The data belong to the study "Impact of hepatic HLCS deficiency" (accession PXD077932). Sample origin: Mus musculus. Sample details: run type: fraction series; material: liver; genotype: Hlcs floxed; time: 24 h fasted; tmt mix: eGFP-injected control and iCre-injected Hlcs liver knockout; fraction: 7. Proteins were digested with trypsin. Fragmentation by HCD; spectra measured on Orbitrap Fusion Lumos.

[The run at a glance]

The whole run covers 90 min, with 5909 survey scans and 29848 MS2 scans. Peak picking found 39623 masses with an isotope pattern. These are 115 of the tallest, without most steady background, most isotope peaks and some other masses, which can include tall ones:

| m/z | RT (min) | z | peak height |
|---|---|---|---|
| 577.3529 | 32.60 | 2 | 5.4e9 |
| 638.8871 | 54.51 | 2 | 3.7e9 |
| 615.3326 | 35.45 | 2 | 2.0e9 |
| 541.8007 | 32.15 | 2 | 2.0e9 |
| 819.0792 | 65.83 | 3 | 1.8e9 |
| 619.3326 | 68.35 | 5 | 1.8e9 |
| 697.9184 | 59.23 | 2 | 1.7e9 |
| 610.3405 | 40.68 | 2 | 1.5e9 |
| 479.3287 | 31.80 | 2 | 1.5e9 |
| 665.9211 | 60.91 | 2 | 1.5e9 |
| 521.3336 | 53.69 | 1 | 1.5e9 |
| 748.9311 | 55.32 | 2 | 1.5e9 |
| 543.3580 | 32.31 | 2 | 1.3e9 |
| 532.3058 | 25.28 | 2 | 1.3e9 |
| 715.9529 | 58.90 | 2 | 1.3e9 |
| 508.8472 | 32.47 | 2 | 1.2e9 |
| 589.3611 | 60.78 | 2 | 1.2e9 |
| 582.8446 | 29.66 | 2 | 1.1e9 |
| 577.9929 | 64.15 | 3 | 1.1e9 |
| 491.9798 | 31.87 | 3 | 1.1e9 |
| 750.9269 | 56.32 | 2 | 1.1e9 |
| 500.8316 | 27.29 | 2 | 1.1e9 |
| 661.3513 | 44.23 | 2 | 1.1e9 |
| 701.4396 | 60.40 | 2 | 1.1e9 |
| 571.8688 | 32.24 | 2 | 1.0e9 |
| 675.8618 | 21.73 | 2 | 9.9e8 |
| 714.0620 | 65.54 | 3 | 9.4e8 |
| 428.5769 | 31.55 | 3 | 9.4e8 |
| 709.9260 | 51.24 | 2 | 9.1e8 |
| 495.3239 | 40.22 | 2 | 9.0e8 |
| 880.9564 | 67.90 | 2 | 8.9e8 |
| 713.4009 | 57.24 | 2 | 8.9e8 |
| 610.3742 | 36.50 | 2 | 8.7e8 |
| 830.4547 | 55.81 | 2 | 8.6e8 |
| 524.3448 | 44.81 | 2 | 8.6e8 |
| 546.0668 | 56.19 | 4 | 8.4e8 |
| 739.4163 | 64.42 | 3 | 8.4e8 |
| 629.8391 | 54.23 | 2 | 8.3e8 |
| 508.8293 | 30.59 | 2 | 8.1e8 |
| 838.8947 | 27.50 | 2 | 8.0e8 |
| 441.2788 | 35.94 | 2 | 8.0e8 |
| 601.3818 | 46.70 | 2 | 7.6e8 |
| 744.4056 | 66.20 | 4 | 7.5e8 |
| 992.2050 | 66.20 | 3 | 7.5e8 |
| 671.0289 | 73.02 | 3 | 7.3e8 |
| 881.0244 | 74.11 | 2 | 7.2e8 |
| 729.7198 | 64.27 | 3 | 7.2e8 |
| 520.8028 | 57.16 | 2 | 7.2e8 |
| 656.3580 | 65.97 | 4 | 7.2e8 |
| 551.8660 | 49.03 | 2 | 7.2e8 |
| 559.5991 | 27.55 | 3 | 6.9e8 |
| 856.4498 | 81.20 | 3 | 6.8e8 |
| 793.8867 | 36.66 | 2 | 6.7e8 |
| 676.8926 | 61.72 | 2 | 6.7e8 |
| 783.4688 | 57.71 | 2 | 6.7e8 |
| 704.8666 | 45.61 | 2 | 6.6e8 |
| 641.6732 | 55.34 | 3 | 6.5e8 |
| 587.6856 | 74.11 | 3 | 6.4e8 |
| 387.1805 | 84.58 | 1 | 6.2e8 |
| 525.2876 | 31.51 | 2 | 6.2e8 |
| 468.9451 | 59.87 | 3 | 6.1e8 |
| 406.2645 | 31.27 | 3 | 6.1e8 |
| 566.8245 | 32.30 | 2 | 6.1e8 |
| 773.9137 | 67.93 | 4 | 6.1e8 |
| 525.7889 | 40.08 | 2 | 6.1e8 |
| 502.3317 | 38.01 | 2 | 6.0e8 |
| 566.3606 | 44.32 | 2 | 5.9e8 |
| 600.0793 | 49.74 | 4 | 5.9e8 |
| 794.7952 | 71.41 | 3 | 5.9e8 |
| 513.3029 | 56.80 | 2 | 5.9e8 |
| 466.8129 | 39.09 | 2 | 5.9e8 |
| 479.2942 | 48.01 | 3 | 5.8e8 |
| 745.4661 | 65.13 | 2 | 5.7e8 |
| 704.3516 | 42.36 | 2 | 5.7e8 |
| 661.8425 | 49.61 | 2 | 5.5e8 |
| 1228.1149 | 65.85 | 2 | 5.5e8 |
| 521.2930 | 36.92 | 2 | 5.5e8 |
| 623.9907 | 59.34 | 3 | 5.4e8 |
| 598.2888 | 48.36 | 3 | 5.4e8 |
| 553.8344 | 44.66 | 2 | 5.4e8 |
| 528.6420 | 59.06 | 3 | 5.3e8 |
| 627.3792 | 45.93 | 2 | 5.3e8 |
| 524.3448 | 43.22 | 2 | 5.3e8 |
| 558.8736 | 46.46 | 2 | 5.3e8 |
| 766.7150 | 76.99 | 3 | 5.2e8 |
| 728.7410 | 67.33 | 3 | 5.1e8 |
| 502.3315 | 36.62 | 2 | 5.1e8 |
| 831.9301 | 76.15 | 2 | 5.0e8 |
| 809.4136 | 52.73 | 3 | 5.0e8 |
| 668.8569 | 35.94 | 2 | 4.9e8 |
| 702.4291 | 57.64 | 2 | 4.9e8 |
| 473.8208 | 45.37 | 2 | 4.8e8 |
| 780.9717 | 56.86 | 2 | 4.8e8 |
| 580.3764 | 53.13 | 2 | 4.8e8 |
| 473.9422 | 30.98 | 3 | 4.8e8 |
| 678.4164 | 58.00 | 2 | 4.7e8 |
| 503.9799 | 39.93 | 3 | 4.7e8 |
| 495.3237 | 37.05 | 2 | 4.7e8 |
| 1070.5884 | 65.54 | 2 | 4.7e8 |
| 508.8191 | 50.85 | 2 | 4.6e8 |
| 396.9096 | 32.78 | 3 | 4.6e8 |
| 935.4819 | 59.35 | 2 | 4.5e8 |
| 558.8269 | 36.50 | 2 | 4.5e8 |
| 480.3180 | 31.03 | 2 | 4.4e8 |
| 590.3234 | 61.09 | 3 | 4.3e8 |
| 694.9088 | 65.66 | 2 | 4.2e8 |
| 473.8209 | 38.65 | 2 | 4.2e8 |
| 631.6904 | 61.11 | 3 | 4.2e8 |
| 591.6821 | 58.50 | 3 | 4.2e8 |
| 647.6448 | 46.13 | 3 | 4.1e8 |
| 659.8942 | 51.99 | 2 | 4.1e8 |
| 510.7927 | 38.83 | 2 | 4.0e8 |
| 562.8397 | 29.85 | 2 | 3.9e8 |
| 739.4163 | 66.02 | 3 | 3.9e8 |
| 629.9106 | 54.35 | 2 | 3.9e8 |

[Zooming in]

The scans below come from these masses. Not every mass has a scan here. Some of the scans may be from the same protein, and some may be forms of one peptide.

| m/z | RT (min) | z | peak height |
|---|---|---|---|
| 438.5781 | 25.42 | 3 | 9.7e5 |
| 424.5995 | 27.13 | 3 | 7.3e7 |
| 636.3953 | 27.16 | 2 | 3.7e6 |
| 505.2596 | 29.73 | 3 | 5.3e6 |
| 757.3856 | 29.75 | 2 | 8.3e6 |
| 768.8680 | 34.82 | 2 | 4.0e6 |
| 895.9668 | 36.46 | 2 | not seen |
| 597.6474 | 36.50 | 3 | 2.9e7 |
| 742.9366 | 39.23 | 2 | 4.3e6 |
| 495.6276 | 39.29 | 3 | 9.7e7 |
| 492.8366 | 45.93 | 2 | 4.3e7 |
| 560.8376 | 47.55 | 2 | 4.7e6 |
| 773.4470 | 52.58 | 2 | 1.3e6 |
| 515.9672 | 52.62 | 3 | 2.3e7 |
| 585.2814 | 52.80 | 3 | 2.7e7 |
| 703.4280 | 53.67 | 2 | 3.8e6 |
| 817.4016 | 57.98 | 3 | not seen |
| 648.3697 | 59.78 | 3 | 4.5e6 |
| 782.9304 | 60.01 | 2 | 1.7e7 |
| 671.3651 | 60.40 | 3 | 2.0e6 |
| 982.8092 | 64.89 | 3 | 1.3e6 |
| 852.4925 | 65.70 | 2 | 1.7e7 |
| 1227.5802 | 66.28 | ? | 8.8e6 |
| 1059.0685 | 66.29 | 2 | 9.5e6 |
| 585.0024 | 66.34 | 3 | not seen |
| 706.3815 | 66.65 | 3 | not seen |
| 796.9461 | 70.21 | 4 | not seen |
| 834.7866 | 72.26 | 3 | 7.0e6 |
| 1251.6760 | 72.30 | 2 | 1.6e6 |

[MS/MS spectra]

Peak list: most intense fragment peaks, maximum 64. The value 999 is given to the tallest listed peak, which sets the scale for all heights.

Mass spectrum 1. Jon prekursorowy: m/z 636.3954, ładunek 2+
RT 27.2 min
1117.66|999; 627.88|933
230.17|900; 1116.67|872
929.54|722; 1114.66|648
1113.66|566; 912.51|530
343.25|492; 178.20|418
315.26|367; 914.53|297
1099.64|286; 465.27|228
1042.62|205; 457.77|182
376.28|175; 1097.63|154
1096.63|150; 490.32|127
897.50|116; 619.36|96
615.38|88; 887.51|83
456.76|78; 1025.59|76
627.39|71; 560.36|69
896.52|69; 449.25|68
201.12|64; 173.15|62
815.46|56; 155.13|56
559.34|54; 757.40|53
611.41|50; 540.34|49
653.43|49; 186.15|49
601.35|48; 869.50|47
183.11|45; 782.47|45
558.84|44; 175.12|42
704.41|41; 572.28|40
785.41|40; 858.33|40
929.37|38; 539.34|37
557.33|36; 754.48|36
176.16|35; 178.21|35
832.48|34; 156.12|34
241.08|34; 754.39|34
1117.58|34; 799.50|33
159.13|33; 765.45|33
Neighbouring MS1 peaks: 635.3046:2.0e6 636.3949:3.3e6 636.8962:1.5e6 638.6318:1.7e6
Possible identities:
  (tmt)-LPGRENK(tmt) (prob. 95%)
Source protein: Large ribosomal subunit protein eL18 (Rpl18, P35980)
Explained peaks: 376.28 [y(1)]; 490.32 [y(2)]; 619.36 [y(3)]; 832.48 [y(5)]; 929.54 [y(6)]; 465.27 [y(6)^2]; 343.25 [b(1)]; 653.43 [b(4)]; 782.47 [b(5)]; 896.52 [b(6)]; 601.35 [y(3)-H2O]; 815.46 [y(5)-NH3]; 912.51 [y(6)-NH3]; 456.76 [y(6)-NH3^2]; 765.45 [b(5)-NH3]; 315.26 [a(1)]; 754.48 [a(5)]; 627.39 [prec-H2O^2]; 627.88 [prec-NH3^2]; 230.17 [tag ion]

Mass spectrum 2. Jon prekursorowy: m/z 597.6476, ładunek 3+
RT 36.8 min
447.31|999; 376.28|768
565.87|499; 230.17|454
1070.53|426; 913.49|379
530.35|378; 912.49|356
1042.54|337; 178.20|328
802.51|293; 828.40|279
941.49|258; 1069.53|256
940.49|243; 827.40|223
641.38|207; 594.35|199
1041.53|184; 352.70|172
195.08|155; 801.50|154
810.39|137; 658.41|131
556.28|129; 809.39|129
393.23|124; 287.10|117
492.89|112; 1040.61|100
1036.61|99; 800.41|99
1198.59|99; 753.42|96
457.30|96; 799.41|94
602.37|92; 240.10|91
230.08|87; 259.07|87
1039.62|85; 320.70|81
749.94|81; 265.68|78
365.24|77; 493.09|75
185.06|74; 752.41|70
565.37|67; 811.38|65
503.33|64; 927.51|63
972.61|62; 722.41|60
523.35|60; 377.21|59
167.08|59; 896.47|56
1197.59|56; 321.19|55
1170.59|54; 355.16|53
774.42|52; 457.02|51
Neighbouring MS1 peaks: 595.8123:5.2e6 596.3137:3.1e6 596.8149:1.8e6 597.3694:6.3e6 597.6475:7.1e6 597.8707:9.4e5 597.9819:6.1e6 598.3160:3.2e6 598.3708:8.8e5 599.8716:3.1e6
Possible identities:
  DNGIRPSSLEQM(ox)AK(tmt) (prob. 99%)
Source protein: Trifunctional enzyme subunit beta, mitochondrial (Hadhb, Q99JY0)
Explained peaks: 376.28 [y(1)]; 447.31 [y(2)]; 594.35 [y(3)]; 722.41 [y(4)]; 230.08 [b(2)]; 287.10 [b(3)]; 556.28 [b(5)]; 827.40 [b(8)]; 940.49 [b(9)]; 1069.53 [b(10)]; 1197.59 [b(11)]; 530.35 [y(3)-CH4SO]; 658.41 [y(4)-CH4SO]; 809.39 [b(8)-H2O]; 799.41 [a(8)]; 912.49 [a(9)]; 1041.53 [a(10)]; 230.17 [tag ion]; 913.49 [a(9) M+1]; 941.49 [b(9) M+1]

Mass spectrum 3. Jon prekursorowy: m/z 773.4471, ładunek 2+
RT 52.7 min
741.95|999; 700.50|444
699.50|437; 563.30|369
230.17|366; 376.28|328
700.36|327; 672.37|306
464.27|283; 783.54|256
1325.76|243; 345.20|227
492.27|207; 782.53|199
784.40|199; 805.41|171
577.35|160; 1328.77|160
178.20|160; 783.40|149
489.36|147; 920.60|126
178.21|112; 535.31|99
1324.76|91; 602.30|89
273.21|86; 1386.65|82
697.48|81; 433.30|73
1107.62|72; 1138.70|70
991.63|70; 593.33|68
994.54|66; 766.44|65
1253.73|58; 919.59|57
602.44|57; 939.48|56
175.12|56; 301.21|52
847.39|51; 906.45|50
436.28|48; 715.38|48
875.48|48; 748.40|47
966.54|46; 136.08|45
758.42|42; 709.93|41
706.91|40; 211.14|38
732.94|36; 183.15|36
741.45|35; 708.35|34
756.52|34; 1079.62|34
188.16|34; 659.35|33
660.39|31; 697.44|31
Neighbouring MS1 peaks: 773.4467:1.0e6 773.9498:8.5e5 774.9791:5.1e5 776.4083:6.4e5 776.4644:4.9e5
Possible identities:
  (tmt)-DFAHM(ox)PLLK(tmt) (prob. 99%)
Source protein: Sterol 26-hydroxylase, mitochondrial (Cyp27a1, Q9DBG1)
Explained peaks: 376.28 [y(1)]; 489.36 [y(2)]; 602.44 [y(3)]; 699.50 [y(4)]; 345.20 [b(1)]; 492.27 [b(2)]; 563.30 [b(3)]; 700.36 [b(4)]; 847.39 [b(5)]; 782.53 [y(5)-CH4SO]; 919.59 [y(6)-CH4SO]; 783.40 [b(5)-CH4SO]; 464.27 [a(2)]; 535.31 [a(3)]; 672.37 [a(4)]; 741.45 [prec-CH4SO^2]; 230.17 [tag ion]

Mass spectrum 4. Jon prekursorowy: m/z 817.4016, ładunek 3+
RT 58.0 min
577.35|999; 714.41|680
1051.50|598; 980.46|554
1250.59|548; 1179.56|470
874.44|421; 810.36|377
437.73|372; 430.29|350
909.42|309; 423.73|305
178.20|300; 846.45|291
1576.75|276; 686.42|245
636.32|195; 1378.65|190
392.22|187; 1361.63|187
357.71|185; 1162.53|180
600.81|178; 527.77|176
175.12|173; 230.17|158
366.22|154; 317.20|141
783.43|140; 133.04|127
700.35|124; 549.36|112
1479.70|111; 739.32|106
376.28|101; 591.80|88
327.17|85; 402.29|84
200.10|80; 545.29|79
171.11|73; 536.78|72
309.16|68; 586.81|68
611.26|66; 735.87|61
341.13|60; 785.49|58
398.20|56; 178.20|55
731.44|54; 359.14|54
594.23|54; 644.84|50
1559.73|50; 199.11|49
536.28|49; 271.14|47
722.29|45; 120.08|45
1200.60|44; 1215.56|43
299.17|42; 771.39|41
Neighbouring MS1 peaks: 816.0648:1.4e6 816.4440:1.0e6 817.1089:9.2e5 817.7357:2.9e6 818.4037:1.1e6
Possible identities:
  (tmt)-SIFHC(cam)PTQAQAAVAQC(cam)FER (prob. 99%)
Source protein: Kynurenine--oxoglutarate transaminase 1 (Kyat1, Q8BTY1)
Explained peaks: 175.12 [y(1)]; 611.26 [y(4)]; 739.32 [y(5)]; 810.36 [y(6)]; 909.42 [y(7)]; 980.46 [y(8)]; 1051.50 [y(9)]; 1179.56 [y(10)]; 1250.59 [y(11)]; 1378.65 [y(12)]; 1479.70 [y(13)]; 1576.75 [y(14)]; 317.20 [b(1)]; 430.29 [b(2)]; 577.35 [b(3)]; 714.41 [b(4)]; 357.71 [b(4)^2]; 874.44 [b(5)]; 437.73 [b(5)^2]; 536.78 [b(7)^2]; 1200.60 [b(8)]; 600.81 [b(8)^2]; 636.32 [b(9)^2]; 700.35 [b(10)^2]; 735.87 [b(11)^2]; 771.39 [b(12)^2]; 594.23 [y(4)-NH3]; 722.29 [y(5)-NH3]; 1162.53 [y(10)-NH3]; 1361.63 [y(12)-NH3]; 1559.73 [y(14)-NH3]; 527.77 [b(7)-H2O^2]; 591.80 [b(8)-H2O^2]; 402.29 [a(2)]; 549.36 [a(3)]; 686.42 [a(4)]; 846.45 [a(5)]; 171.11 [internal AV]; 199.11 [internal PT]; 200.10 [internal QA]; 271.14 [internal AQA]; 299.17 [internal VAQ]; 309.16 [internal PTQ-H2O]; 327.17 [internal PTQ]; 341.13 [internal C(cam)PT-H2O]; 359.14 [internal C(cam)PT]; 398.20 [internal PTQA]; 120.08 [immonium F]; 133.04 [immonium C(cam)]; 230.17 [tag ion]

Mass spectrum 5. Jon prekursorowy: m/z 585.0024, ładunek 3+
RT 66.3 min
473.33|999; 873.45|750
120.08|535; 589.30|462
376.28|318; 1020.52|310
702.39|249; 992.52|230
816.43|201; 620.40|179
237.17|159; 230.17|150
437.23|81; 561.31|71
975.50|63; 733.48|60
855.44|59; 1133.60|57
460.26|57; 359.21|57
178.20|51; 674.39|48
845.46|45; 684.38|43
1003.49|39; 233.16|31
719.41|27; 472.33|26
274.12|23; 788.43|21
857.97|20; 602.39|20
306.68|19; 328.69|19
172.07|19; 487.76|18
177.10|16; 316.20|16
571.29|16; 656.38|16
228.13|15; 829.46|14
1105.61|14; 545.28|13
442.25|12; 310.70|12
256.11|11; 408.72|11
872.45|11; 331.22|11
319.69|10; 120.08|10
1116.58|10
Possible identities:
  (tmt)-ETEINGFLFPK(tmt) (prob. 99%)
Source protein: Sterol 26-hydroxylase, mitochondrial (Cyp27a1, Q9DBG1)
Explained peaks: 376.28 [y(1)]; 473.33 [y(2)]; 237.17 [y(2)^2]; 620.40 [y(3)]; 310.70 [y(3)^2]; 733.48 [y(4)]; 359.21 [b(1)]; 460.26 [b(2)]; 589.30 [b(3)]; 702.39 [b(4)]; 816.43 [b(5)]; 873.45 [b(6)]; 1020.52 [b(7)]; 1133.60 [b(8)]; 602.39 [y(3)-H2O]; 442.25 [b(2)-H2O]; 571.29 [b(3)-H2O]; 684.38 [b(4)-H2O]; 855.44 [b(6)-H2O]; 1003.49 [b(7)-NH3]; 1116.58 [b(8)-NH3]; 331.22 [a(1)]; 561.31 [a(3)]; 674.39 [a(4)]; 788.43 [a(5)]; 845.46 [a(6)]; 992.52 [a(7)]; 1105.61 [a(8)]; 172.07 [internal NG]; 228.13 [internal IN]; 120.08 [immonium F]; 230.17 [tag ion]

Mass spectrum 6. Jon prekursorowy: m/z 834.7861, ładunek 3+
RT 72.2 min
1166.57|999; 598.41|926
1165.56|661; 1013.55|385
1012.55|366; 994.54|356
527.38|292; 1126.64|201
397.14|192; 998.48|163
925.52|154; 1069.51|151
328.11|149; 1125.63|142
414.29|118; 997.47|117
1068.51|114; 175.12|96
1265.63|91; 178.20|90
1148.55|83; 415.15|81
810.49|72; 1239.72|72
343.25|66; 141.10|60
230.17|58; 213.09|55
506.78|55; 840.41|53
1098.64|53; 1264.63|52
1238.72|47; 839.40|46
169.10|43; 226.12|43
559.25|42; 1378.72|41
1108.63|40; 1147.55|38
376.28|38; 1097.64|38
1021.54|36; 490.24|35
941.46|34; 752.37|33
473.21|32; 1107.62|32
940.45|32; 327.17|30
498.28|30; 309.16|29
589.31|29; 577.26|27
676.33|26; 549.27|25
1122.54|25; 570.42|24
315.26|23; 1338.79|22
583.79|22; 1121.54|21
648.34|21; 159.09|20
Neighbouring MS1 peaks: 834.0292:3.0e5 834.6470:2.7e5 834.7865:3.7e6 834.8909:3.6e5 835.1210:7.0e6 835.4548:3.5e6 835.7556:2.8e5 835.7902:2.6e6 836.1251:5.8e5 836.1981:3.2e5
Possible identities:
  (tmt)-IALAPDDSLLVPAGTSYVWER (prob. 99%)
Source protein: 3-hydroxyanthranilate 3,4-dioxygenase (Haao, Q78JT3)
Explained peaks: 175.12 [y(1)]; 490.24 [y(3)]; 589.31 [y(4)]; 752.37 [y(5)]; 839.40 [y(6)]; 940.45 [y(7)]; 997.47 [y(8)]; 1068.51 [y(9)]; 1165.56 [y(10)]; 1264.63 [y(11)]; 343.25 [b(1)]; 414.29 [b(2)]; 527.38 [b(3)]; 598.41 [b(4)]; 810.49 [b(6)]; 925.52 [b(7)]; 1012.55 [b(8)]; 1125.63 [b(9)]; 1238.72 [b(10)]; 473.21 [y(3)-NH3]; 1147.55 [y(10)-H2O]; 994.54 [b(8)-H2O]; 1107.62 [b(9)-H2O]; 315.26 [a(1)]; 570.42 [a(4)]; 1097.64 [a(9)]; 141.10 [internal AP-CO]; 169.10 [internal AP]; 213.09 [internal PD]; 226.12 [internal PAG]; 327.17 [internal PAGT]; 328.11 [internal PDD]; 415.15 [internal PDDS]; 577.26 [internal PAGTSY]; 159.09 [immonium W]; 230.17 [tag ion]; 941.46 [y(7) M+1]; 1013.55 [b(8) M+1]; 1069.51 [y(9) M+1]; 1108.63 [b(9)-H2O M+1]; 1239.72 [b(10) M+1]

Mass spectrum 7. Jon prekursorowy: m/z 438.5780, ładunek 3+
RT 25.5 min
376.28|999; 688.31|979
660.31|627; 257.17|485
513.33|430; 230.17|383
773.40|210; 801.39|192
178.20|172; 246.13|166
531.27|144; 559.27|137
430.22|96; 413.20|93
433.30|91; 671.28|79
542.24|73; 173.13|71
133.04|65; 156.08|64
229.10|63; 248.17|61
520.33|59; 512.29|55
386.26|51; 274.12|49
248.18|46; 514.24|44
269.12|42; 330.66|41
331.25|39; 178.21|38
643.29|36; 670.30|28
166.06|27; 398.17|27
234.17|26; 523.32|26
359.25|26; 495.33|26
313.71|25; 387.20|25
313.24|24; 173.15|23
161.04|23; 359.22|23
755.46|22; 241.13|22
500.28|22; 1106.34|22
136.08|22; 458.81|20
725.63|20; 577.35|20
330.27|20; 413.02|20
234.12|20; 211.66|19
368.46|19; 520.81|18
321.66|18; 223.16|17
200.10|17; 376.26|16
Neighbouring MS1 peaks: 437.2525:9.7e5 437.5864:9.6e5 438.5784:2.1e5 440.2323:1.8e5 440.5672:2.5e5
Possible identities:
  C(cam)LREEIHK(tmt) (prob. 99%)
Source protein: Transmembrane emp24 domain-containing protein 10 (Tmed10, Q9D1D4)
Explained peaks: 376.28 [y(1)]; 513.33 [y(2)]; 257.17 [y(2)^2]; 313.71 [y(3)^2]; 755.46 [y(4)]; 520.81 [y(6)^2]; 577.35 [y(7)^2]; 274.12 [b(2)]; 430.22 [b(3)]; 559.27 [b(4)]; 688.31 [b(5)]; 801.39 [b(6)]; 359.25 [y(1)-NH3]; 495.33 [y(2)-H2O]; 512.29 [y(6)-NH3^2]; 413.20 [b(3)-NH3]; 542.24 [b(4)-NH3]; 670.30 [b(5)-H2O]; 671.28 [b(5)-NH3]; 133.04 [a(1)]; 246.13 [a(2)]; 531.27 [a(4)]; 660.31 [a(5)]; 773.40 [a(6)]; 230.17 [tag ion]

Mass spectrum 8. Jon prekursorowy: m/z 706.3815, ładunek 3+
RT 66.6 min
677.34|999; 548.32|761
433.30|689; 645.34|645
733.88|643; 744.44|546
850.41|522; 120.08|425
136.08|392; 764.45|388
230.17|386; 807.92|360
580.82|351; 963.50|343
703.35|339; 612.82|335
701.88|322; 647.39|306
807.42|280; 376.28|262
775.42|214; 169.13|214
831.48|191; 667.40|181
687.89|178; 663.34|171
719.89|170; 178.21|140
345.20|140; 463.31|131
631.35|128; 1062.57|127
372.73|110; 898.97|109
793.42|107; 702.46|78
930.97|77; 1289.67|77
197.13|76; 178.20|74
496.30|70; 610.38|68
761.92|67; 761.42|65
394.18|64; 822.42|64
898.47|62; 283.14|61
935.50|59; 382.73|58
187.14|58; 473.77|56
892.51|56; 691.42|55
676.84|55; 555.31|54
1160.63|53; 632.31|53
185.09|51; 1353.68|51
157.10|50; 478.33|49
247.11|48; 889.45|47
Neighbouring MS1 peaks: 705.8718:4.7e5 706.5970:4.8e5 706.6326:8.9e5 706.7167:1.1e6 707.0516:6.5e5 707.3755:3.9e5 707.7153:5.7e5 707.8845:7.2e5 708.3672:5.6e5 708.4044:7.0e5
Possible identities:
  (tmt)-DEGTAFLVYGAPGFSK(tmt) (prob. 99%)
Source protein: Cholinesterase (Bche, Q03311)
Explained peaks: 376.28 [y(1)]; 463.31 [y(2)]; 610.38 [y(3)]; 667.40 [y(4)]; 764.45 [y(5)]; 382.73 [y(5)^2]; 892.51 [y(7)]; 345.20 [b(1)]; 632.31 [b(4)]; 703.35 [b(5)]; 850.41 [b(6)]; 963.50 [b(7)]; 1062.57 [b(8)]; 822.42 [a(6)]; 935.50 [a(7)]; 120.08 [immonium F]; 136.08 [immonium Y]; 230.17 [tag ion]
Probable second peptide in the scan: (tmt)-DK(tmt)PM(ox)YDEIFYTLSPVDGK(tmt)/4 at m/z 706.13, with 433.30 [y(2)]; 548.32 [y(3)]; 647.39 [y(4)]; 702.46 [b(2)]; 744.44 [y(5)]; 831.48 [y(6)]; 1353.68 [b(7)]

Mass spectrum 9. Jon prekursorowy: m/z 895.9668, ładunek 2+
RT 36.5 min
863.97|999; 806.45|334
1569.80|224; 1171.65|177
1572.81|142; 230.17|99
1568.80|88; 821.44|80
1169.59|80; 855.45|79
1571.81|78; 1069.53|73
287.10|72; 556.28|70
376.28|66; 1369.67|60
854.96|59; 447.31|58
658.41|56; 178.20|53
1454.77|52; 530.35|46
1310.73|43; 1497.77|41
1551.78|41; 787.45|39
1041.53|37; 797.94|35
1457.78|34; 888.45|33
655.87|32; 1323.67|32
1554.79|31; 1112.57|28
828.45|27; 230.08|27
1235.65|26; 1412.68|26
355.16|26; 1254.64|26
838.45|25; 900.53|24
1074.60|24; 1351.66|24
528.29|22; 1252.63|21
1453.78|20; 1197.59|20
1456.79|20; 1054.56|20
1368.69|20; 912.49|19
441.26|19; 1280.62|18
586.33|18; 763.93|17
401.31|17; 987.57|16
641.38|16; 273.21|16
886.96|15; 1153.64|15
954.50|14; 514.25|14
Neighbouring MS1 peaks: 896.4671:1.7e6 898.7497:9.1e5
Same neutral mass as scan 2, in a different charge state and at about the same time. Recurring here: that scan's b(2), b(3), b(5), b(10), b(11), y(1) and y(2).
Possible identities:
  DNGIRPSSLEQM(ox)AK(tmt) (prob. 90%)
Source protein: Trifunctional enzyme subunit beta, mitochondrial (Hadhb, Q99JY0)
Explained peaks: 376.28 [y(1)]; 447.31 [y(2)]; 1235.65 [y(9)]; 838.45 [y(13)^2]; 230.08 [b(2)]; 287.10 [b(3)]; 556.28 [b(5)]; 1069.53 [b(10)]; 1197.59 [b(11)]; 530.35 [y(3)-CH4SO]; 658.41 [y(4)-CH4SO]; 787.45 [y(5)-CH4SO]; 900.53 [y(6)-CH4SO]; 987.57 [y(7)-CH4SO]; 1074.60 [y(8)-CH4SO]; 1171.65 [y(9)-CH4SO]; 806.45 [y(13)-CH4SO^2]; 1280.62 [b(12)-CH4SO]; 1351.66 [b(13)-CH4SO]; 528.29 [a(5)]; 1041.53 [a(10)]; 1169.59 [a(11)]; 863.97 [prec-CH4SO^2]; 886.96 [prec-H2O^2]; 230.17 [tag ion]

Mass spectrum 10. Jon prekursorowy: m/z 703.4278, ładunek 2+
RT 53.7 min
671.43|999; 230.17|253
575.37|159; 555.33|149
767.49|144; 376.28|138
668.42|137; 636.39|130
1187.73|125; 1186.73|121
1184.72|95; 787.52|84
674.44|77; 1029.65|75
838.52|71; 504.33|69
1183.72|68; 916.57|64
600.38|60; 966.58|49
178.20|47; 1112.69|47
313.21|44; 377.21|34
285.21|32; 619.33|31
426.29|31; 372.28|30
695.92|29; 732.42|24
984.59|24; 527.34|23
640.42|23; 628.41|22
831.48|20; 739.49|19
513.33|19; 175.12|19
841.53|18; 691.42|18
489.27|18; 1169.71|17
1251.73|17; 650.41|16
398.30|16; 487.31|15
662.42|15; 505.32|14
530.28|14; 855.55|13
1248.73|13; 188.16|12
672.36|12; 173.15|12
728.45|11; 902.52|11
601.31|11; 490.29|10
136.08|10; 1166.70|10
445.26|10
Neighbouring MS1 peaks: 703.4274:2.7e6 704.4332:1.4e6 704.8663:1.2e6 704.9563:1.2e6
Possible identities:
  (tmt)-M(ox)LELVAQK(tmt) (prob. 99%)
Source protein: UBX domain-containing protein 1 (Ubxn1, Q922Y1)
Explained peaks: 376.28 [y(1)]; 504.33 [y(2)]; 575.37 [y(3)]; 674.44 [y(4)]; 787.52 [y(5)]; 916.57 [y(6)]; 1029.65 [y(7)]; 377.21 [b(1)]; 490.29 [b(2)]; 619.33 [b(3)]; 732.42 [b(4)]; 831.48 [b(5)]; 902.52 [b(6)]; 487.31 [y(2)-NH3]; 426.29 [b(2)-CH4SO]; 555.33 [b(3)-CH4SO]; 668.42 [b(4)-CH4SO]; 767.49 [b(5)-CH4SO]; 838.52 [b(6)-CH4SO]; 966.58 [b(7)-CH4SO]; 671.43 [prec-CH4SO^2]; 230.17 [tag ion]

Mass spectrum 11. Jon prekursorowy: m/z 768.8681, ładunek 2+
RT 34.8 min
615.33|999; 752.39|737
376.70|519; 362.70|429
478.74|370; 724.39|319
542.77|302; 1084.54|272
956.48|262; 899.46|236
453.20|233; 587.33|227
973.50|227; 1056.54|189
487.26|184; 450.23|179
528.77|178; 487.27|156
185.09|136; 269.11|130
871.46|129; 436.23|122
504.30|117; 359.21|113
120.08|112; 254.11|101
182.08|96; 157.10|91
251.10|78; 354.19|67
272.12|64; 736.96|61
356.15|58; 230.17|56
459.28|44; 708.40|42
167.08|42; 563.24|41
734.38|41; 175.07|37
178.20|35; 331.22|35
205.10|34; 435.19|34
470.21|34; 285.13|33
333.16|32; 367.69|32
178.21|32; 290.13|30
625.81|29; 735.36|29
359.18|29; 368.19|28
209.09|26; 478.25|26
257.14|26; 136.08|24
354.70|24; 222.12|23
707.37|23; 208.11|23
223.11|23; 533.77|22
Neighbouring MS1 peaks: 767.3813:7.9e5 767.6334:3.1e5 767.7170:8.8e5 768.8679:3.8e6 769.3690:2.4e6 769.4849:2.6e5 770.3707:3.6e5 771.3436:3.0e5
Possible identities:
  (tmt)-EQQHFGQPSSY (prob. 99%)
Source protein: Kynurenine--oxoglutarate transaminase 1 (Kyat1, Q8BTY1)
Explained peaks: 182.08 [y(1)]; 269.11 [y(2)]; 356.15 [y(3)]; 453.20 [y(4)]; 359.21 [b(1)]; 487.27 [b(2)]; 615.33 [b(3)]; 752.39 [b(4)]; 899.46 [b(5)]; 450.23 [b(5)^2]; 956.48 [b(6)]; 478.74 [b(6)^2]; 1084.54 [b(7)]; 542.77 [b(7)^2]; 251.10 [y(2)-H2O]; 435.19 [y(4)-H2O]; 563.24 [y(5)-H2O]; 734.38 [b(4)-H2O]; 735.36 [b(4)-NH3]; 533.77 [b(7)-H2O^2]; 625.81 [b(9)-H2O^2]; 331.22 [a(1)]; 459.28 [a(2)]; 587.33 [a(3)]; 724.39 [a(4)]; 871.46 [a(5)]; 1056.54 [a(7)]; 157.10 [internal PS-CO]; 167.08 [internal PS-H2O]; 175.07 [internal SS]; 185.09 [internal PS]; 205.10 [internal FG]; 254.11 [internal PSS-H2O]; 257.14 [internal HF-CO]; 272.12 [internal PSS]; 285.13 [internal HF]; 333.16 [internal FGQ]; 470.21 [internal QHFG]; 120.08 [immonium F]; 136.08 [immonium Y]; 230.17 [tag ion]

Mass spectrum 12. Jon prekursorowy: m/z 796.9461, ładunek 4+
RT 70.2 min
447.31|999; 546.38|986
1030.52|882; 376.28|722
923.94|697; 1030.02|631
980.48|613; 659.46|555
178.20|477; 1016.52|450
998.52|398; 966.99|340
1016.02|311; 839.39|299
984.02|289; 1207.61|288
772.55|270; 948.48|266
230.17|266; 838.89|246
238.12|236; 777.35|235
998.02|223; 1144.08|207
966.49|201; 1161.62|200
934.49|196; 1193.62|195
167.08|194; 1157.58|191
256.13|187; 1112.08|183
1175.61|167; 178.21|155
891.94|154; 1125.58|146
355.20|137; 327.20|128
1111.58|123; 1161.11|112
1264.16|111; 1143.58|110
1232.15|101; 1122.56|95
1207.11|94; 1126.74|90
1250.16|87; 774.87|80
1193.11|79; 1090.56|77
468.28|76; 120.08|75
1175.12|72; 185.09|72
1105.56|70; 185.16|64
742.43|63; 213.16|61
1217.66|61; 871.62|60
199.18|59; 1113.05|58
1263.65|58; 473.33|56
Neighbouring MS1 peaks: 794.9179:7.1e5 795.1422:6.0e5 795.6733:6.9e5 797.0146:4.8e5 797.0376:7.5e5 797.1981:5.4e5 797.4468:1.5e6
Possible identities:
  RAFSEADM(ox)ERPLQELGLVPSAVLIVAK(tmt) (prob. 85%)
  none of these (prob. 15%)
Source protein: UBX domain-containing protein 1 (Ubxn1, Q922Y1)
Explained peaks: 376.28 [y(1)]; 447.31 [y(2)]; 546.38 [y(3)]; 659.46 [y(4)]; 772.55 [y(5)]; 871.62 [y(6)]; 1126.74 [y(9)]; 777.35 [b(7)]; 838.89 [b(14)^2]; 923.94 [b(16)^2]; 980.48 [b(17)^2]; 1030.02 [b(18)^2]; 1157.58 [b(21)^2]; 1207.11 [b(22)^2]; 1263.65 [b(23)^2]; 1113.05 [b(20)-H2O^2]; 167.08 [internal PS-H2O]; 185.09 [internal PS]; 185.16 [internal LV-CO]; 213.16 [internal LV]; 238.12 [internal PSA-H2O]; 256.13 [internal PSA]; 355.20 [internal VPSA]; 468.28 [internal PSAVL]; 120.08 [immonium F]; 230.17 [tag ion]; 839.39 [b(14)^2 M+1]; 1030.52 [b(18)^2 M+1]; 1264.16 [b(23)^2 M+1]

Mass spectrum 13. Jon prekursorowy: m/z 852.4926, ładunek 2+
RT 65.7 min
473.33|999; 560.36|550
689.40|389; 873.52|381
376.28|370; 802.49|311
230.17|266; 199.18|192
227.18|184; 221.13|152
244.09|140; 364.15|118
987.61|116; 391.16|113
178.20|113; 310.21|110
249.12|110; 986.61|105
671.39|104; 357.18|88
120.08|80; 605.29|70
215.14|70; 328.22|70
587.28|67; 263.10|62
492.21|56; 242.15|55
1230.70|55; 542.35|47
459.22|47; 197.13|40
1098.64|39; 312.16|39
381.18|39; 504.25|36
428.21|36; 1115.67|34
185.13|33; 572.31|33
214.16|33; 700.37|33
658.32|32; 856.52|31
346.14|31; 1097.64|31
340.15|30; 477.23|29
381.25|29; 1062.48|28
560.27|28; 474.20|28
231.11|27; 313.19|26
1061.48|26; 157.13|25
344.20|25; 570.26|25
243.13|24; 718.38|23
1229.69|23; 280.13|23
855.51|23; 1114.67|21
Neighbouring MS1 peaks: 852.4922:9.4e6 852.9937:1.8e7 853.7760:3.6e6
Possible identities:
  ILTFDQLALESPK(tmt) (prob. 99%)
Source protein: Large ribosomal subunit protein eL18 (Rpl18, P35980)
Explained peaks: 376.28 [y(1)]; 473.33 [y(2)]; 560.36 [y(3)]; 689.40 [y(4)]; 802.49 [y(5)]; 873.52 [y(6)]; 986.61 [y(7)]; 1114.67 [y(8)]; 1229.69 [y(9)]; 227.18 [b(2)]; 328.22 [b(3)]; 718.38 [b(6)]; 542.35 [y(3)-H2O]; 671.39 [y(4)-H2O]; 855.51 [y(6)-H2O]; 1097.64 [y(8)-NH3]; 310.21 [b(3)-H2O]; 572.31 [b(5)-H2O]; 700.37 [b(6)-H2O]; 199.18 [a(2)]; 157.13 [internal LA-CO]; 185.13 [internal LA]; 197.13 [internal LT-H2O]; 214.16 [internal QL-CO]; 215.14 [internal LT]; 221.13 [internal TF-CO]; 231.11 [internal TF-H2O]; 242.15 [internal QL]; 243.13 [internal LE]; 244.09 [internal DQ]; 249.12 [internal TF]; 263.10 [internal FD]; 313.19 [internal QLA]; 346.14 [internal TFD-H2O]; 357.18 [internal DQL]; 364.15 [internal TFD]; 391.16 [internal FDQ]; 428.21 [internal DQLA]; 477.23 [internal LTFD]; 492.21 [internal TFDQ]; 504.25 [internal FDQL]; 120.08 [immonium F]; 230.17 [tag ion]; 987.61 [y(7) M+1]; 1098.64 [y(8)-NH3 M+1]

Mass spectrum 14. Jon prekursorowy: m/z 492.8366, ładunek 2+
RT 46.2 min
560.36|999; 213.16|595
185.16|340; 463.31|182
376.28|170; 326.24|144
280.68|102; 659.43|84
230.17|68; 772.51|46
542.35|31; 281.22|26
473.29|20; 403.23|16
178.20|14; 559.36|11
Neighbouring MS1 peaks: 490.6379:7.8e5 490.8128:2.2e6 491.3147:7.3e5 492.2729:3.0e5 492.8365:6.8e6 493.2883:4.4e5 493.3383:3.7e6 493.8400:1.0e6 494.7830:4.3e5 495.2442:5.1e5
Possible identities:
  IVLVPSK(tmt) (prob. 98%)
Source protein: Sterol 26-hydroxylase, mitochondrial (Cyp27a1, Q9DBG1) (or a close relative)
Explained peaks: 376.28 [y(1)]; 463.31 [y(2)]; 560.36 [y(3)]; 659.43 [y(4)]; 772.51 [y(5)]; 213.16 [b(2)]; 326.24 [b(3)]; 542.35 [y(3)-H2O]; 185.16 [a(2)]; 230.17 [tag ion]

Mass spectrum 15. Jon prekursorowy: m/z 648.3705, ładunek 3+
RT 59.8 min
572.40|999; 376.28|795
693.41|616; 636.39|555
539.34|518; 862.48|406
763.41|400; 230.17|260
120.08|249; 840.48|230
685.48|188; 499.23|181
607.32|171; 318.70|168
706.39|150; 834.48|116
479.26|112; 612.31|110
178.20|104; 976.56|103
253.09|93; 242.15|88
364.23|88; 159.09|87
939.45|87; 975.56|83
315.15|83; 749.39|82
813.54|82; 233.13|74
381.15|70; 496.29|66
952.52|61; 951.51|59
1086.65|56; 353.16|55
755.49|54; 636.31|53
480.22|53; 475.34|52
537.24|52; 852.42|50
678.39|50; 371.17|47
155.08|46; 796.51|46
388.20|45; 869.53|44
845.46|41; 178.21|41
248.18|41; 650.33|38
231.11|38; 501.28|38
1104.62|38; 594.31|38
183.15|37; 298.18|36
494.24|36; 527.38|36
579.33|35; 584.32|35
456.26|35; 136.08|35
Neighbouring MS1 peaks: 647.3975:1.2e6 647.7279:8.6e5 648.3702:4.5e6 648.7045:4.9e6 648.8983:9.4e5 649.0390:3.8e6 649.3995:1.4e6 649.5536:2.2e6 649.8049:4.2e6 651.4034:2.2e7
Possible identities:
  LLHDQVGVIQFGPYK(tmt) (prob. 99%)
Source protein: Coatomer subunit alpha (Copa, Q8CIE6)
Explained peaks: 376.28 [y(1)]; 539.34 [y(2)]; 636.39 [y(3)]; 318.70 [y(3)^2]; 693.41 [y(4)]; 840.48 [y(5)]; 364.23 [b(3)]; 479.26 [b(4)]; 607.32 [b(5)]; 706.39 [b(6)]; 763.41 [b(7)]; 862.48 [b(8)]; 975.56 [b(9)]; 951.51 [y(6)-NH3]; 845.46 [b(8)-NH3]; 579.33 [a(5)]; 678.39 [a(6)]; 834.48 [a(8)]; 155.08 [internal GP]; 242.15 [internal IQ]; 253.09 [internal HD]; 381.15 [internal HDQ]; 480.22 [internal HDQV]; 494.24 [internal LHDQ]; 120.08 [immonium F]; 136.08 [immonium Y]; 230.17 [tag ion]; 952.52 [y(6)-NH3 M+1]

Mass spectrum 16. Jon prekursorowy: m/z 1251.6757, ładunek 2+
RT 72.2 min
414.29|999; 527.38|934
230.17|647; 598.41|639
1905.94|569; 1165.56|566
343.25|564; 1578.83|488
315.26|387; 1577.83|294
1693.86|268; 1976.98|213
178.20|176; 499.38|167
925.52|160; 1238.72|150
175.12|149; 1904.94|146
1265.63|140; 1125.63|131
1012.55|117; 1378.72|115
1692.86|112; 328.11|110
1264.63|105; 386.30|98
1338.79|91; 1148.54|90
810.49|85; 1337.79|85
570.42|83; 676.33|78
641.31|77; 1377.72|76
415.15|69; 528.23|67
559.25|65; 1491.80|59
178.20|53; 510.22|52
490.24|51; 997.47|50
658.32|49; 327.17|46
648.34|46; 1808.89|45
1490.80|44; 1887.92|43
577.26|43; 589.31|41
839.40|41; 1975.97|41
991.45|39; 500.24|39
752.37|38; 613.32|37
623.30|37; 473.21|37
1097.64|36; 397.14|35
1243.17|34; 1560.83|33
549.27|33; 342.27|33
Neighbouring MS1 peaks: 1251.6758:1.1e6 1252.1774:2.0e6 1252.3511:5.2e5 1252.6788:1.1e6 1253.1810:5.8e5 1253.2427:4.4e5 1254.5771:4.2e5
The same neutral mass as scan 6, at another charge and at about the same time. Recurring here: that scan's y(1), y(3), y(4), y(5), y(6), y(8), y(10) and y(11).
Possible identities:
  (tmt)-IALAPDDSLLVPAGTSYVWER (prob. 99%)
Source protein: 3-hydroxyanthranilate 3,4-dioxygenase (Haao, Q78JT3)
Explained peaks: 175.12 [y(1)]; 490.24 [y(3)]; 589.31 [y(4)]; 752.37 [y(5)]; 839.40 [y(6)]; 997.47 [y(8)]; 1165.56 [y(10)]; 1264.63 [y(11)]; 1377.72 [y(12)]; 1490.80 [y(13)]; 1577.83 [y(14)]; 1692.86 [y(15)]; 1904.94 [y(17)]; 1975.97 [y(18)]; 343.25 [b(1)]; 414.29 [b(2)]; 527.38 [b(3)]; 598.41 [b(4)]; 810.49 [b(6)]; 925.52 [b(7)]; 1012.55 [b(8)]; 1125.63 [b(9)]; 1238.72 [b(10)]; 1337.79 [b(11)]; 473.21 [y(3)-NH3]; 1148.54 [y(10)-NH3]; 1887.92 [y(17)-NH3]; 315.26 [a(1)]; 386.30 [a(2)]; 499.38 [a(3)]; 570.42 [a(4)]; 1097.64 [a(9)]; 1243.17 [prec-NH3^2]; 327.17 [internal PAGT]; 328.11 [internal PDD]; 415.15 [internal PDDS]; 528.23 [internal PDDSL]; 577.26 [internal PAGTSY]; 641.31 [internal PDDSLL]; 230.17 [tag ion]; 1265.63 [y(11) M+1]; 1338.79 [b(11) M+1]; 1378.72 [y(12) M+1]; 1491.80 [y(13) M+1]; 1578.83 [y(14) M+1]

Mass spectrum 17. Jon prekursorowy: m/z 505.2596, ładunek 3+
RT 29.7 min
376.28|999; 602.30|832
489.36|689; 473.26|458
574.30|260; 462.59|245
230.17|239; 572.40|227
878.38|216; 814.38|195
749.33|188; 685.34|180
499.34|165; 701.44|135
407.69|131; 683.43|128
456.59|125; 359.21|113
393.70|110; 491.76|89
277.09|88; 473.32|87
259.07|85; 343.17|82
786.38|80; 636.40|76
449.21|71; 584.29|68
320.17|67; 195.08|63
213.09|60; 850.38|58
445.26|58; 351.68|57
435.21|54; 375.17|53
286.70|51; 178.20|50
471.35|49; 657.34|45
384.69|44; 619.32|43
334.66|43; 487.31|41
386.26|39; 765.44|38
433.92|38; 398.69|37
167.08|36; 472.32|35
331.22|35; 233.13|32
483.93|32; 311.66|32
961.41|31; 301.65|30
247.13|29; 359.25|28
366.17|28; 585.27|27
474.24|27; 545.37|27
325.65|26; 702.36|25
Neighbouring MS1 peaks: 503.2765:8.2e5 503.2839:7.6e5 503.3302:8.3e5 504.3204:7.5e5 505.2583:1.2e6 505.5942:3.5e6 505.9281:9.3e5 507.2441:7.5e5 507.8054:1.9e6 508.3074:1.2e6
Possible identities:
  (tmt)-ENEM(ox)EM(ox)IK(tmt) (prob. 99%)
Source protein: Cholinesterase (Bche, Q03311)
Explained peaks: 376.28 [y(1)]; 489.36 [y(2)]; 636.40 [y(3)]; 765.44 [y(4)]; 359.21 [b(1)]; 473.26 [b(2)]; 602.30 [b(3)]; 749.33 [b(4)]; 878.38 [b(5)]; 359.25 [y(1)-NH3]; 471.35 [y(2)-H2O]; 572.40 [y(3)-CH4SO]; 701.44 [y(4)-CH4SO]; 584.29 [b(3)-H2O]; 585.27 [b(3)-NH3]; 685.34 [b(4)-CH4SO]; 814.38 [b(5)-CH4SO]; 961.41 [b(6)-CH4SO]; 331.22 [a(1)]; 445.26 [a(2)]; 574.30 [a(3)]; 850.38 [a(5)]; 483.93 [prec-CH4SO^3]; 259.07 [internal EM(ox)-H2O]; 277.09 [internal EM(ox)]; 230.17 [tag ion]

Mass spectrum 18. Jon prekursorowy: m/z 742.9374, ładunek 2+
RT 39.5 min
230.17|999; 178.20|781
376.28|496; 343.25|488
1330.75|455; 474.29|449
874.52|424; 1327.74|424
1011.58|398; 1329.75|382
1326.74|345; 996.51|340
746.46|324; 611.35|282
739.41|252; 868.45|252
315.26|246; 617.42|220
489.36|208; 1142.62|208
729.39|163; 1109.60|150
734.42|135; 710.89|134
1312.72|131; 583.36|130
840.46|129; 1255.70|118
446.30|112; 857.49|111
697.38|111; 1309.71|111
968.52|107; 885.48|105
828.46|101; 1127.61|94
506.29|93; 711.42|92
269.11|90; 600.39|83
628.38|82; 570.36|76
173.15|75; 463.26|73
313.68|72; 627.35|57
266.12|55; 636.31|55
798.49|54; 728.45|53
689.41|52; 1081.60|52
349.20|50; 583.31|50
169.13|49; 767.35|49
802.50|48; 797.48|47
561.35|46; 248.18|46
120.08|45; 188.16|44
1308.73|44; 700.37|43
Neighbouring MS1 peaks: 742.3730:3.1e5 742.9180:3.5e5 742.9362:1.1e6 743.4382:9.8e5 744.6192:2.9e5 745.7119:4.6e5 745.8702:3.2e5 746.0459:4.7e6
Possible identities:
  (tmt)-LMHQEQLK(tmt) (prob. 99%)
Source protein: 3-hydroxyanthranilate 3,4-dioxygenase (Haao, Q78JT3)
Explained peaks: 376.28 [y(1)]; 489.36 [y(2)]; 617.42 [y(3)]; 746.46 [y(4)]; 874.52 [y(5)]; 1011.58 [y(6)]; 506.29 [y(6)^2]; 1142.62 [y(7)]; 343.25 [b(1)]; 474.29 [b(2)]; 611.35 [b(3)]; 739.41 [b(4)]; 868.45 [b(5)]; 996.51 [b(6)]; 1109.60 [b(7)]; 600.39 [y(3)-NH3]; 728.45 [y(4)-H2O]; 857.49 [y(5)-NH3]; 315.26 [a(1)]; 446.30 [a(2)]; 583.36 [a(3)]; 711.42 [a(4)]; 840.46 [a(5)]; 968.52 [a(6)]; 1081.60 [a(7)]; 734.42 [prec-NH3^2]; 266.12 [internal HQ]; 269.11 [internal MH]; 230.17 [tag ion]

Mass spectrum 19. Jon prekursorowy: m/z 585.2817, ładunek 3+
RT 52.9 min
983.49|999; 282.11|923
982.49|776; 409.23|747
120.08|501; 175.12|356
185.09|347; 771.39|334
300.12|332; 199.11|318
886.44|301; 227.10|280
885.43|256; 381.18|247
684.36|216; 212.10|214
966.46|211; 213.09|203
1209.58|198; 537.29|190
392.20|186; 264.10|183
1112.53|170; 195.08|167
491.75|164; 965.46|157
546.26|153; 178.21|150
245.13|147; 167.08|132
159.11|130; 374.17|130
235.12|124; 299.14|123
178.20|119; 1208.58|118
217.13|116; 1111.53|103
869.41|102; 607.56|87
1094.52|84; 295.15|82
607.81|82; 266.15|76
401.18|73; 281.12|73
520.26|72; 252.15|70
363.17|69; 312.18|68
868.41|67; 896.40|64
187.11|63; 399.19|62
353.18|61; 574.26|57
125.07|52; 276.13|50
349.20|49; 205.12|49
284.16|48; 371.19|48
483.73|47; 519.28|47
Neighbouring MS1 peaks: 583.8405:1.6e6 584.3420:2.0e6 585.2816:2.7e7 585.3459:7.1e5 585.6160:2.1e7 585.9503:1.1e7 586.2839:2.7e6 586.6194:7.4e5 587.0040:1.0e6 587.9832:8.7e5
Possible identities:
  DPSVFPEPNSFQPHR (prob. 99%)
Source protein: Sterol 26-hydroxylase, mitochondrial (Cyp27a1, Q9DBG1)
Explained peaks: 175.12 [y(1)]; 312.18 [y(2)]; 409.23 [y(3)]; 205.12 [y(3)^2]; 537.29 [y(4)]; 684.36 [y(5)]; 771.39 [y(6)]; 885.43 [y(7)]; 982.49 [y(8)]; 491.75 [y(8)^2]; 1111.53 [y(9)]; 1208.58 [y(10)]; 213.09 [b(2)]; 300.12 [b(3)]; 399.19 [b(4)]; 546.26 [b(5)]; 869.41 [b(8)]; 295.15 [y(2)-NH3]; 392.20 [y(3)-NH3]; 519.28 [y(4)-H2O]; 520.26 [y(4)-NH3]; 868.41 [y(7)-NH3]; 965.46 [y(8)-NH3]; 195.08 [b(2)-H2O]; 282.11 [b(3)-H2O]; 381.18 [b(4)-H2O]; 185.09 [a(2)]; 371.19 [a(4)]; 159.11 [internal SV-CO]; 187.11 [internal SV]; 199.11 [internal PE-CO]; 212.10 [internal PN]; 217.13 [internal FP-CO]; 227.10 [internal PE]; 235.12 [internal PH]; 245.13 [internal FP]; 266.15 [internal PSV-H2O]; 276.13 [internal FQ]; 281.12 [internal PNS-H2O]; 284.16 [internal PSV]; 299.14 [internal PNS]; 363.17 [internal SFQ]; 374.17 [internal FPE]; 574.26 [internal PNSFQ]; 120.08 [immonium F]

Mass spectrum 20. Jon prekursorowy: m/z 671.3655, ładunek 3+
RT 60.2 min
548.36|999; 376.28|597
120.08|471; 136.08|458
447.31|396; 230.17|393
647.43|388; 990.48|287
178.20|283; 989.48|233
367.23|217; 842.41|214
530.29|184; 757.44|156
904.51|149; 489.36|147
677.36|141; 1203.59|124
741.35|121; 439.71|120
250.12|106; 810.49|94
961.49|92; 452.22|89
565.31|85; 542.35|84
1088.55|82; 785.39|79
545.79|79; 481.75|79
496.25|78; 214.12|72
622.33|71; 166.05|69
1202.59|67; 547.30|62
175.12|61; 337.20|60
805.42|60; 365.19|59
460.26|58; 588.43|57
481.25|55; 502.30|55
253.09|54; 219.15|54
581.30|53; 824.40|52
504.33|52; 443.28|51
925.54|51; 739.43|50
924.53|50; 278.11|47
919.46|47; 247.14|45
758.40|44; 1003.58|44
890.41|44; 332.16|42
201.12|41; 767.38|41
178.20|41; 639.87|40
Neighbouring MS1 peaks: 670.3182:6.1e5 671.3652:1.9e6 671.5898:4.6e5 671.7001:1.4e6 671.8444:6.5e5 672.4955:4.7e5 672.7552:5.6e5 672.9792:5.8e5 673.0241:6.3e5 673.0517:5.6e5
Possible identities:
  VAGHSLGYGFVNYVTAK(tmt) (prob. 99%)
Source protein: ELAV-like protein 1 (Elavl1, P70372)
Explained peaks: 376.28 [y(1)]; 447.31 [y(2)]; 548.36 [y(3)]; 647.43 [y(4)]; 810.49 [y(5)]; 924.53 [y(6)]; 365.19 [b(4)]; 452.22 [b(5)]; 565.31 [b(6)]; 622.33 [b(7)]; 785.39 [b(8)]; 842.41 [b(9)]; 989.48 [b(10)]; 1088.55 [b(11)]; 1202.59 [b(12)]; 547.30 [b(6)-H2O]; 767.38 [b(8)-H2O]; 824.40 [b(9)-H2O]; 337.20 [a(4)]; 961.49 [a(10)]; 201.12 [internal SL]; 214.12 [internal VN]; 219.15 [internal FV-CO]; 247.14 [internal FV]; 250.12 [internal NY-CO]; 278.11 [internal NY]; 120.08 [immonium F]; 136.08 [immonium Y]; 230.17 [tag ion]; 925.54 [y(6) M+1]; 990.48 [b(10) M+1]

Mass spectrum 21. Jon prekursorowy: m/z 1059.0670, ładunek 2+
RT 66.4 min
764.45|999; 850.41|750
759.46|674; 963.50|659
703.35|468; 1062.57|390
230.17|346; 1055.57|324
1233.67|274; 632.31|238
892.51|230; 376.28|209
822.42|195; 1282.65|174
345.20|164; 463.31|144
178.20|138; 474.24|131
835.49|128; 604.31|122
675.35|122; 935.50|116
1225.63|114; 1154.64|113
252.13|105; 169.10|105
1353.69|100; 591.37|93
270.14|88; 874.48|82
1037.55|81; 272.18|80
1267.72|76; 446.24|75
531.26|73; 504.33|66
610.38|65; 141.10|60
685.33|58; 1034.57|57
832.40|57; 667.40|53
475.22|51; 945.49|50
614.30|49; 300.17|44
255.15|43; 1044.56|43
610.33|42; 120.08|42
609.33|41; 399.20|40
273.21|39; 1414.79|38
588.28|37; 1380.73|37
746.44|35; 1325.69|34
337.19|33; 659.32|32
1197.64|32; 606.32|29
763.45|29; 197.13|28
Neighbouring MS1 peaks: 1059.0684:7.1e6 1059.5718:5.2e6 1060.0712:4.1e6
The same neutral mass as scan 8, in a different charge state and at about the same time. Recurring here: scan 8's b(7), b(8), y(1), y(2), y(3), y(4), y(5) and y(7).
Possible identities:
  (tmt)-DEGTAFLVYGAPGFSK(tmt) (prob. 99%)
Source protein: Cholinesterase (Bche, Q03311)
Explained peaks: 376.28 [y(1)]; 463.31 [y(2)]; 610.38 [y(3)]; 667.40 [y(4)]; 764.45 [y(5)]; 835.49 [y(6)]; 892.51 [y(7)]; 1055.57 [y(8)]; 1154.64 [y(9)]; 1267.72 [y(10)]; 1414.79 [y(11)]; 345.20 [b(1)]; 474.24 [b(2)]; 531.26 [b(3)]; 632.31 [b(4)]; 703.35 [b(5)]; 850.41 [b(6)]; 963.50 [b(7)]; 1062.57 [b(8)]; 1225.63 [b(9)]; 1282.65 [b(10)]; 1353.69 [b(11)]; 746.44 [y(5)-H2O]; 614.30 [b(4)-H2O]; 685.33 [b(5)-H2O]; 832.40 [b(6)-H2O]; 945.49 [b(7)-H2O]; 1044.56 [b(8)-H2O]; 446.24 [a(2)]; 604.31 [a(4)]; 675.35 [a(5)]; 822.42 [a(6)]; 935.50 [a(7)]; 1034.57 [a(8)]; 1197.64 [a(9)]; 1325.69 [a(11)]; 141.10 [internal AP-CO]; 169.10 [internal AP]; 120.08 [immonium F]; 230.17 [tag ion]

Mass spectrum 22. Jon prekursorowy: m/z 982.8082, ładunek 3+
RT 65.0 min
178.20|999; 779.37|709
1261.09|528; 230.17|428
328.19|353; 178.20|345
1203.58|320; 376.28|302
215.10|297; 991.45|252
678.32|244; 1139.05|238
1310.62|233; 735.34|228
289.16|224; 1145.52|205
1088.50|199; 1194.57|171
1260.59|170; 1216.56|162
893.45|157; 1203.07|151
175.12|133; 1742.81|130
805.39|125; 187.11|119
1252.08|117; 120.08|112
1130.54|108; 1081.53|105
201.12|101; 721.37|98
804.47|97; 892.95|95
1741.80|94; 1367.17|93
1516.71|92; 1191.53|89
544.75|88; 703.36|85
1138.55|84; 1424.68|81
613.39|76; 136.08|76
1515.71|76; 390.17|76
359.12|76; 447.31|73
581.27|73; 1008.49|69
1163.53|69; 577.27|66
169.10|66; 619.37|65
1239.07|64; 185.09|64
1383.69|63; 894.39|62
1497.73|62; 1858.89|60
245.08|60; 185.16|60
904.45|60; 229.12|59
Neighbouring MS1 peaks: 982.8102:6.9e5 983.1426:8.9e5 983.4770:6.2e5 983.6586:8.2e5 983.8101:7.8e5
Possible identities:
  VDLVDENFTELRGEIAGPPDTPYEGGR (prob. 99%)
Source protein: Ubiquitin-conjugating enzyme E2 K (Ube2k, P61087)
Explained peaks: 175.12 [y(1)]; 289.16 [y(3)]; 581.27 [y(5)]; 678.32 [y(6)]; 779.37 [y(7)]; 894.39 [y(8)]; 991.45 [y(9)]; 1088.50 [y(10)]; 544.75 [y(10)^2]; 1145.52 [y(11)]; 1216.56 [y(12)]; 1515.71 [y(15)]; 892.95 [y(17)^2]; 1081.53 [y(20)^2]; 1138.55 [y(21)^2]; 1203.07 [y(22)^2]; 1260.59 [y(23)^2]; 215.10 [b(2)]; 328.19 [b(3)]; 1252.08 [y(23)-NH3^2]; 187.11 [a(2)]; 201.12 [internal DL-CO]; 229.12 [internal DL]; 245.08 [internal DE]; 359.12 [internal DEN]; 390.17 [internal PYE]; 120.08 [immonium F]; 136.08 [immonium Y]; 893.45 [y(17)^2 M+1]; 1203.58 [y(22)^2 M+1]; 1516.71 [y(15) M+1]

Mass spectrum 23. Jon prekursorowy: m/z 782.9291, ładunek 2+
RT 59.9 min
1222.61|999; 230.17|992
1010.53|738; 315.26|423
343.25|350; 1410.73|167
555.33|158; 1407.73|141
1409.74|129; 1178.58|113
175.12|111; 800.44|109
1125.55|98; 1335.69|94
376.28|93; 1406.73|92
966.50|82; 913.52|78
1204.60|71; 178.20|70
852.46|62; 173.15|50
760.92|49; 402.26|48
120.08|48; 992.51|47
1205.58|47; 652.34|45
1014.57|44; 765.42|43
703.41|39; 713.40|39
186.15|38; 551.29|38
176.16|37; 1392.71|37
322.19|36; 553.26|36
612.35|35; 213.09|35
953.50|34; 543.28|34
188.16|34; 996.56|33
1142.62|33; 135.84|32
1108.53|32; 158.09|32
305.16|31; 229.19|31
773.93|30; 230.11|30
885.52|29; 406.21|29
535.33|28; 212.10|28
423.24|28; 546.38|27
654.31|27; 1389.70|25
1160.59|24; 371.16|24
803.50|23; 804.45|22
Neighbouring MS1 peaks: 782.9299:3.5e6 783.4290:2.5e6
Possible identities:
  (tmt)-LPDGTSLTQTFR (prob. 99%)
Source protein: UBX domain-containing protein 1 (Ubxn1, Q922Y1)
Explained peaks: 175.12 [y(1)]; 322.19 [y(2)]; 423.24 [y(3)]; 551.29 [y(4)]; 652.34 [y(5)]; 765.42 [y(6)]; 852.46 [y(7)]; 953.50 [y(8)]; 1010.53 [y(9)]; 1125.55 [y(10)]; 1222.61 [y(11)]; 343.25 [b(1)]; 555.33 [b(3)]; 612.35 [b(4)]; 713.40 [b(5)]; 800.44 [b(6)]; 913.52 [b(7)]; 1014.57 [b(8)]; 1142.62 [b(9)]; 158.09 [y(1)-NH3]; 305.16 [y(2)-NH3]; 406.21 [y(3)-NH3]; 992.51 [y(9)-H2O]; 1108.53 [y(10)-NH3]; 1204.60 [y(11)-H2O]; 1205.58 [y(11)-NH3]; 996.56 [b(8)-H2O]; 315.26 [a(1)]; 885.52 [a(7)]; 773.93 [prec-H2O^2]; 212.10 [internal TQ-H2O]; 213.09 [internal PD]; 230.11 [internal TQ]; 371.16 [internal PDGT]; 120.08 [immonium F]; 230.17 [tag ion]

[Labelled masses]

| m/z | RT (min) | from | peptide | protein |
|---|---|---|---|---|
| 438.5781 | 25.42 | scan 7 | C(cam)LREEIHK(tmt) | Tmed10 |
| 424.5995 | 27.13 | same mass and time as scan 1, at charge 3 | (tmt)-LPGRENK(tmt) | Rpl18 |
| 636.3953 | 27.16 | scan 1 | (tmt)-LPGRENK(tmt) | Rpl18 |
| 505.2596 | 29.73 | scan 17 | (tmt)-ENEM(ox)EM(ox)IK(tmt) | Bche |
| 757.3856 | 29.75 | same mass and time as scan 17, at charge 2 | (tmt)-ENEM(ox)EM(ox)IK(tmt) | Bche |
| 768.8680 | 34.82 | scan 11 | (tmt)-EQQHFGQPSSY | Kyat1 |
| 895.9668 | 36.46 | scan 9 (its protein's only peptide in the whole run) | DNGIRPSSLEQM(ox)AK(tmt) | Hadhb (rests on one peptide) |
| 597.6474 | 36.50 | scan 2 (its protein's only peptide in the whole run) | DNGIRPSSLEQM(ox)AK(tmt) | Hadhb (rests on one peptide) |
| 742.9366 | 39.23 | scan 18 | (tmt)-LMHQEQLK(tmt) | Haao |
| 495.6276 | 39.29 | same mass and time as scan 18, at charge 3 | (tmt)-LMHQEQLK(tmt) | Haao |
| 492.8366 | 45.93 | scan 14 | IVLVPSK(tmt) | Cyp27a1 (or a close relative) |
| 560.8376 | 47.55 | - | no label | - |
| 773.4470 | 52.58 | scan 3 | (tmt)-DFAHM(ox)PLLK(tmt) | Cyp27a1 |
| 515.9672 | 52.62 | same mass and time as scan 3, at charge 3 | (tmt)-DFAHM(ox)PLLK(tmt) | Cyp27a1 |
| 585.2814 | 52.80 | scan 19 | DPSVFPEPNSFQPHR | Cyp27a1 |
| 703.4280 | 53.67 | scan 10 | (tmt)-M(ox)LELVAQK(tmt) | Ubxn1 |
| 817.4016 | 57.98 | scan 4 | (tmt)-SIFHC(cam)PTQAQAAVAQC(cam)FER | Kyat1 |
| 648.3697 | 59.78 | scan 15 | LLHDQVGVIQFGPYK(tmt) | Copa |
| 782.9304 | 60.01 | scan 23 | (tmt)-LPDGTSLTQTFR | Ubxn1 |
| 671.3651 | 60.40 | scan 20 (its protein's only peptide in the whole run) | VAGHSLGYGFVNYVTAK(tmt) | Elavl1 (rests on one peptide) |
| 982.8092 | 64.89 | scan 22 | VDLVDENFTELRGEIAGPPDTPYEGGR | Ube2k |
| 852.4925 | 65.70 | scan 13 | ILTFDQLALESPK(tmt) | Rpl18 |
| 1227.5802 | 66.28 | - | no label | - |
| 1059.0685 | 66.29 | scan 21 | (tmt)-DEGTAFLVYGAPGFSK(tmt) | Bche |
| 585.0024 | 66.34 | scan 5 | (tmt)-ETEINGFLFPK(tmt) | Cyp27a1 |
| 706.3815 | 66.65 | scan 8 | (tmt)-DEGTAFLVYGAPGFSK(tmt) | Bche |
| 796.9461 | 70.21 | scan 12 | RAFSEADM(ox)ERPLQELGLVPSAVLIVAK(tmt) | Ubxn1 |
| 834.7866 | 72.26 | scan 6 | (tmt)-IALAPDDSLLVPAGTSYVWER | Haao |
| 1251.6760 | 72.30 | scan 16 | (tmt)-IALAPDDSLLVPAGTSYVWER | Haao |

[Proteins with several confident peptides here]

- Scans 1 and 13: 2 peptides of Large ribosomal subunit protein eL18 (Rpl18, P35980). These scans cover residues 72-78 and 120-132 of its 188 residues.
- Scans 3, 5, 14 and 19: 4 peptides of Sterol 26-hydroxylase, mitochondrial (Cyp27a1, Q9DBG1). These scans cover residues 381-389, 413-423, 437-451 and 517-523 of its 533 residues. 1 of the peptides could also come from a close relative.
- Scans 4 and 11: 2 peptides of Kynurenine--oxoglutarate transaminase 1 (Kyat1, Q8BTY1). These scans cover residues 276-305 of its 424 residues.
- Scans 6, 16 and 18: 2 peptides of 3-hydroxyanthranilate 3,4-dioxygenase (Haao, Q78JT3). These scans cover residues 26-33 and 246-266 of its 286 residues.
- Scans 8, 17 and 21: 2 peptides of Cholinesterase (Bche, Q03311). These scans cover residues 284-291 and 353-368 of its 603 residues.
- Scans 10, 12 and 23: 3 peptides of UBX domain-containing protein 1 (Ubxn1, Q922Y1). These scans cover residues 98-105, 220-231 and 267-293 of its 297 residues.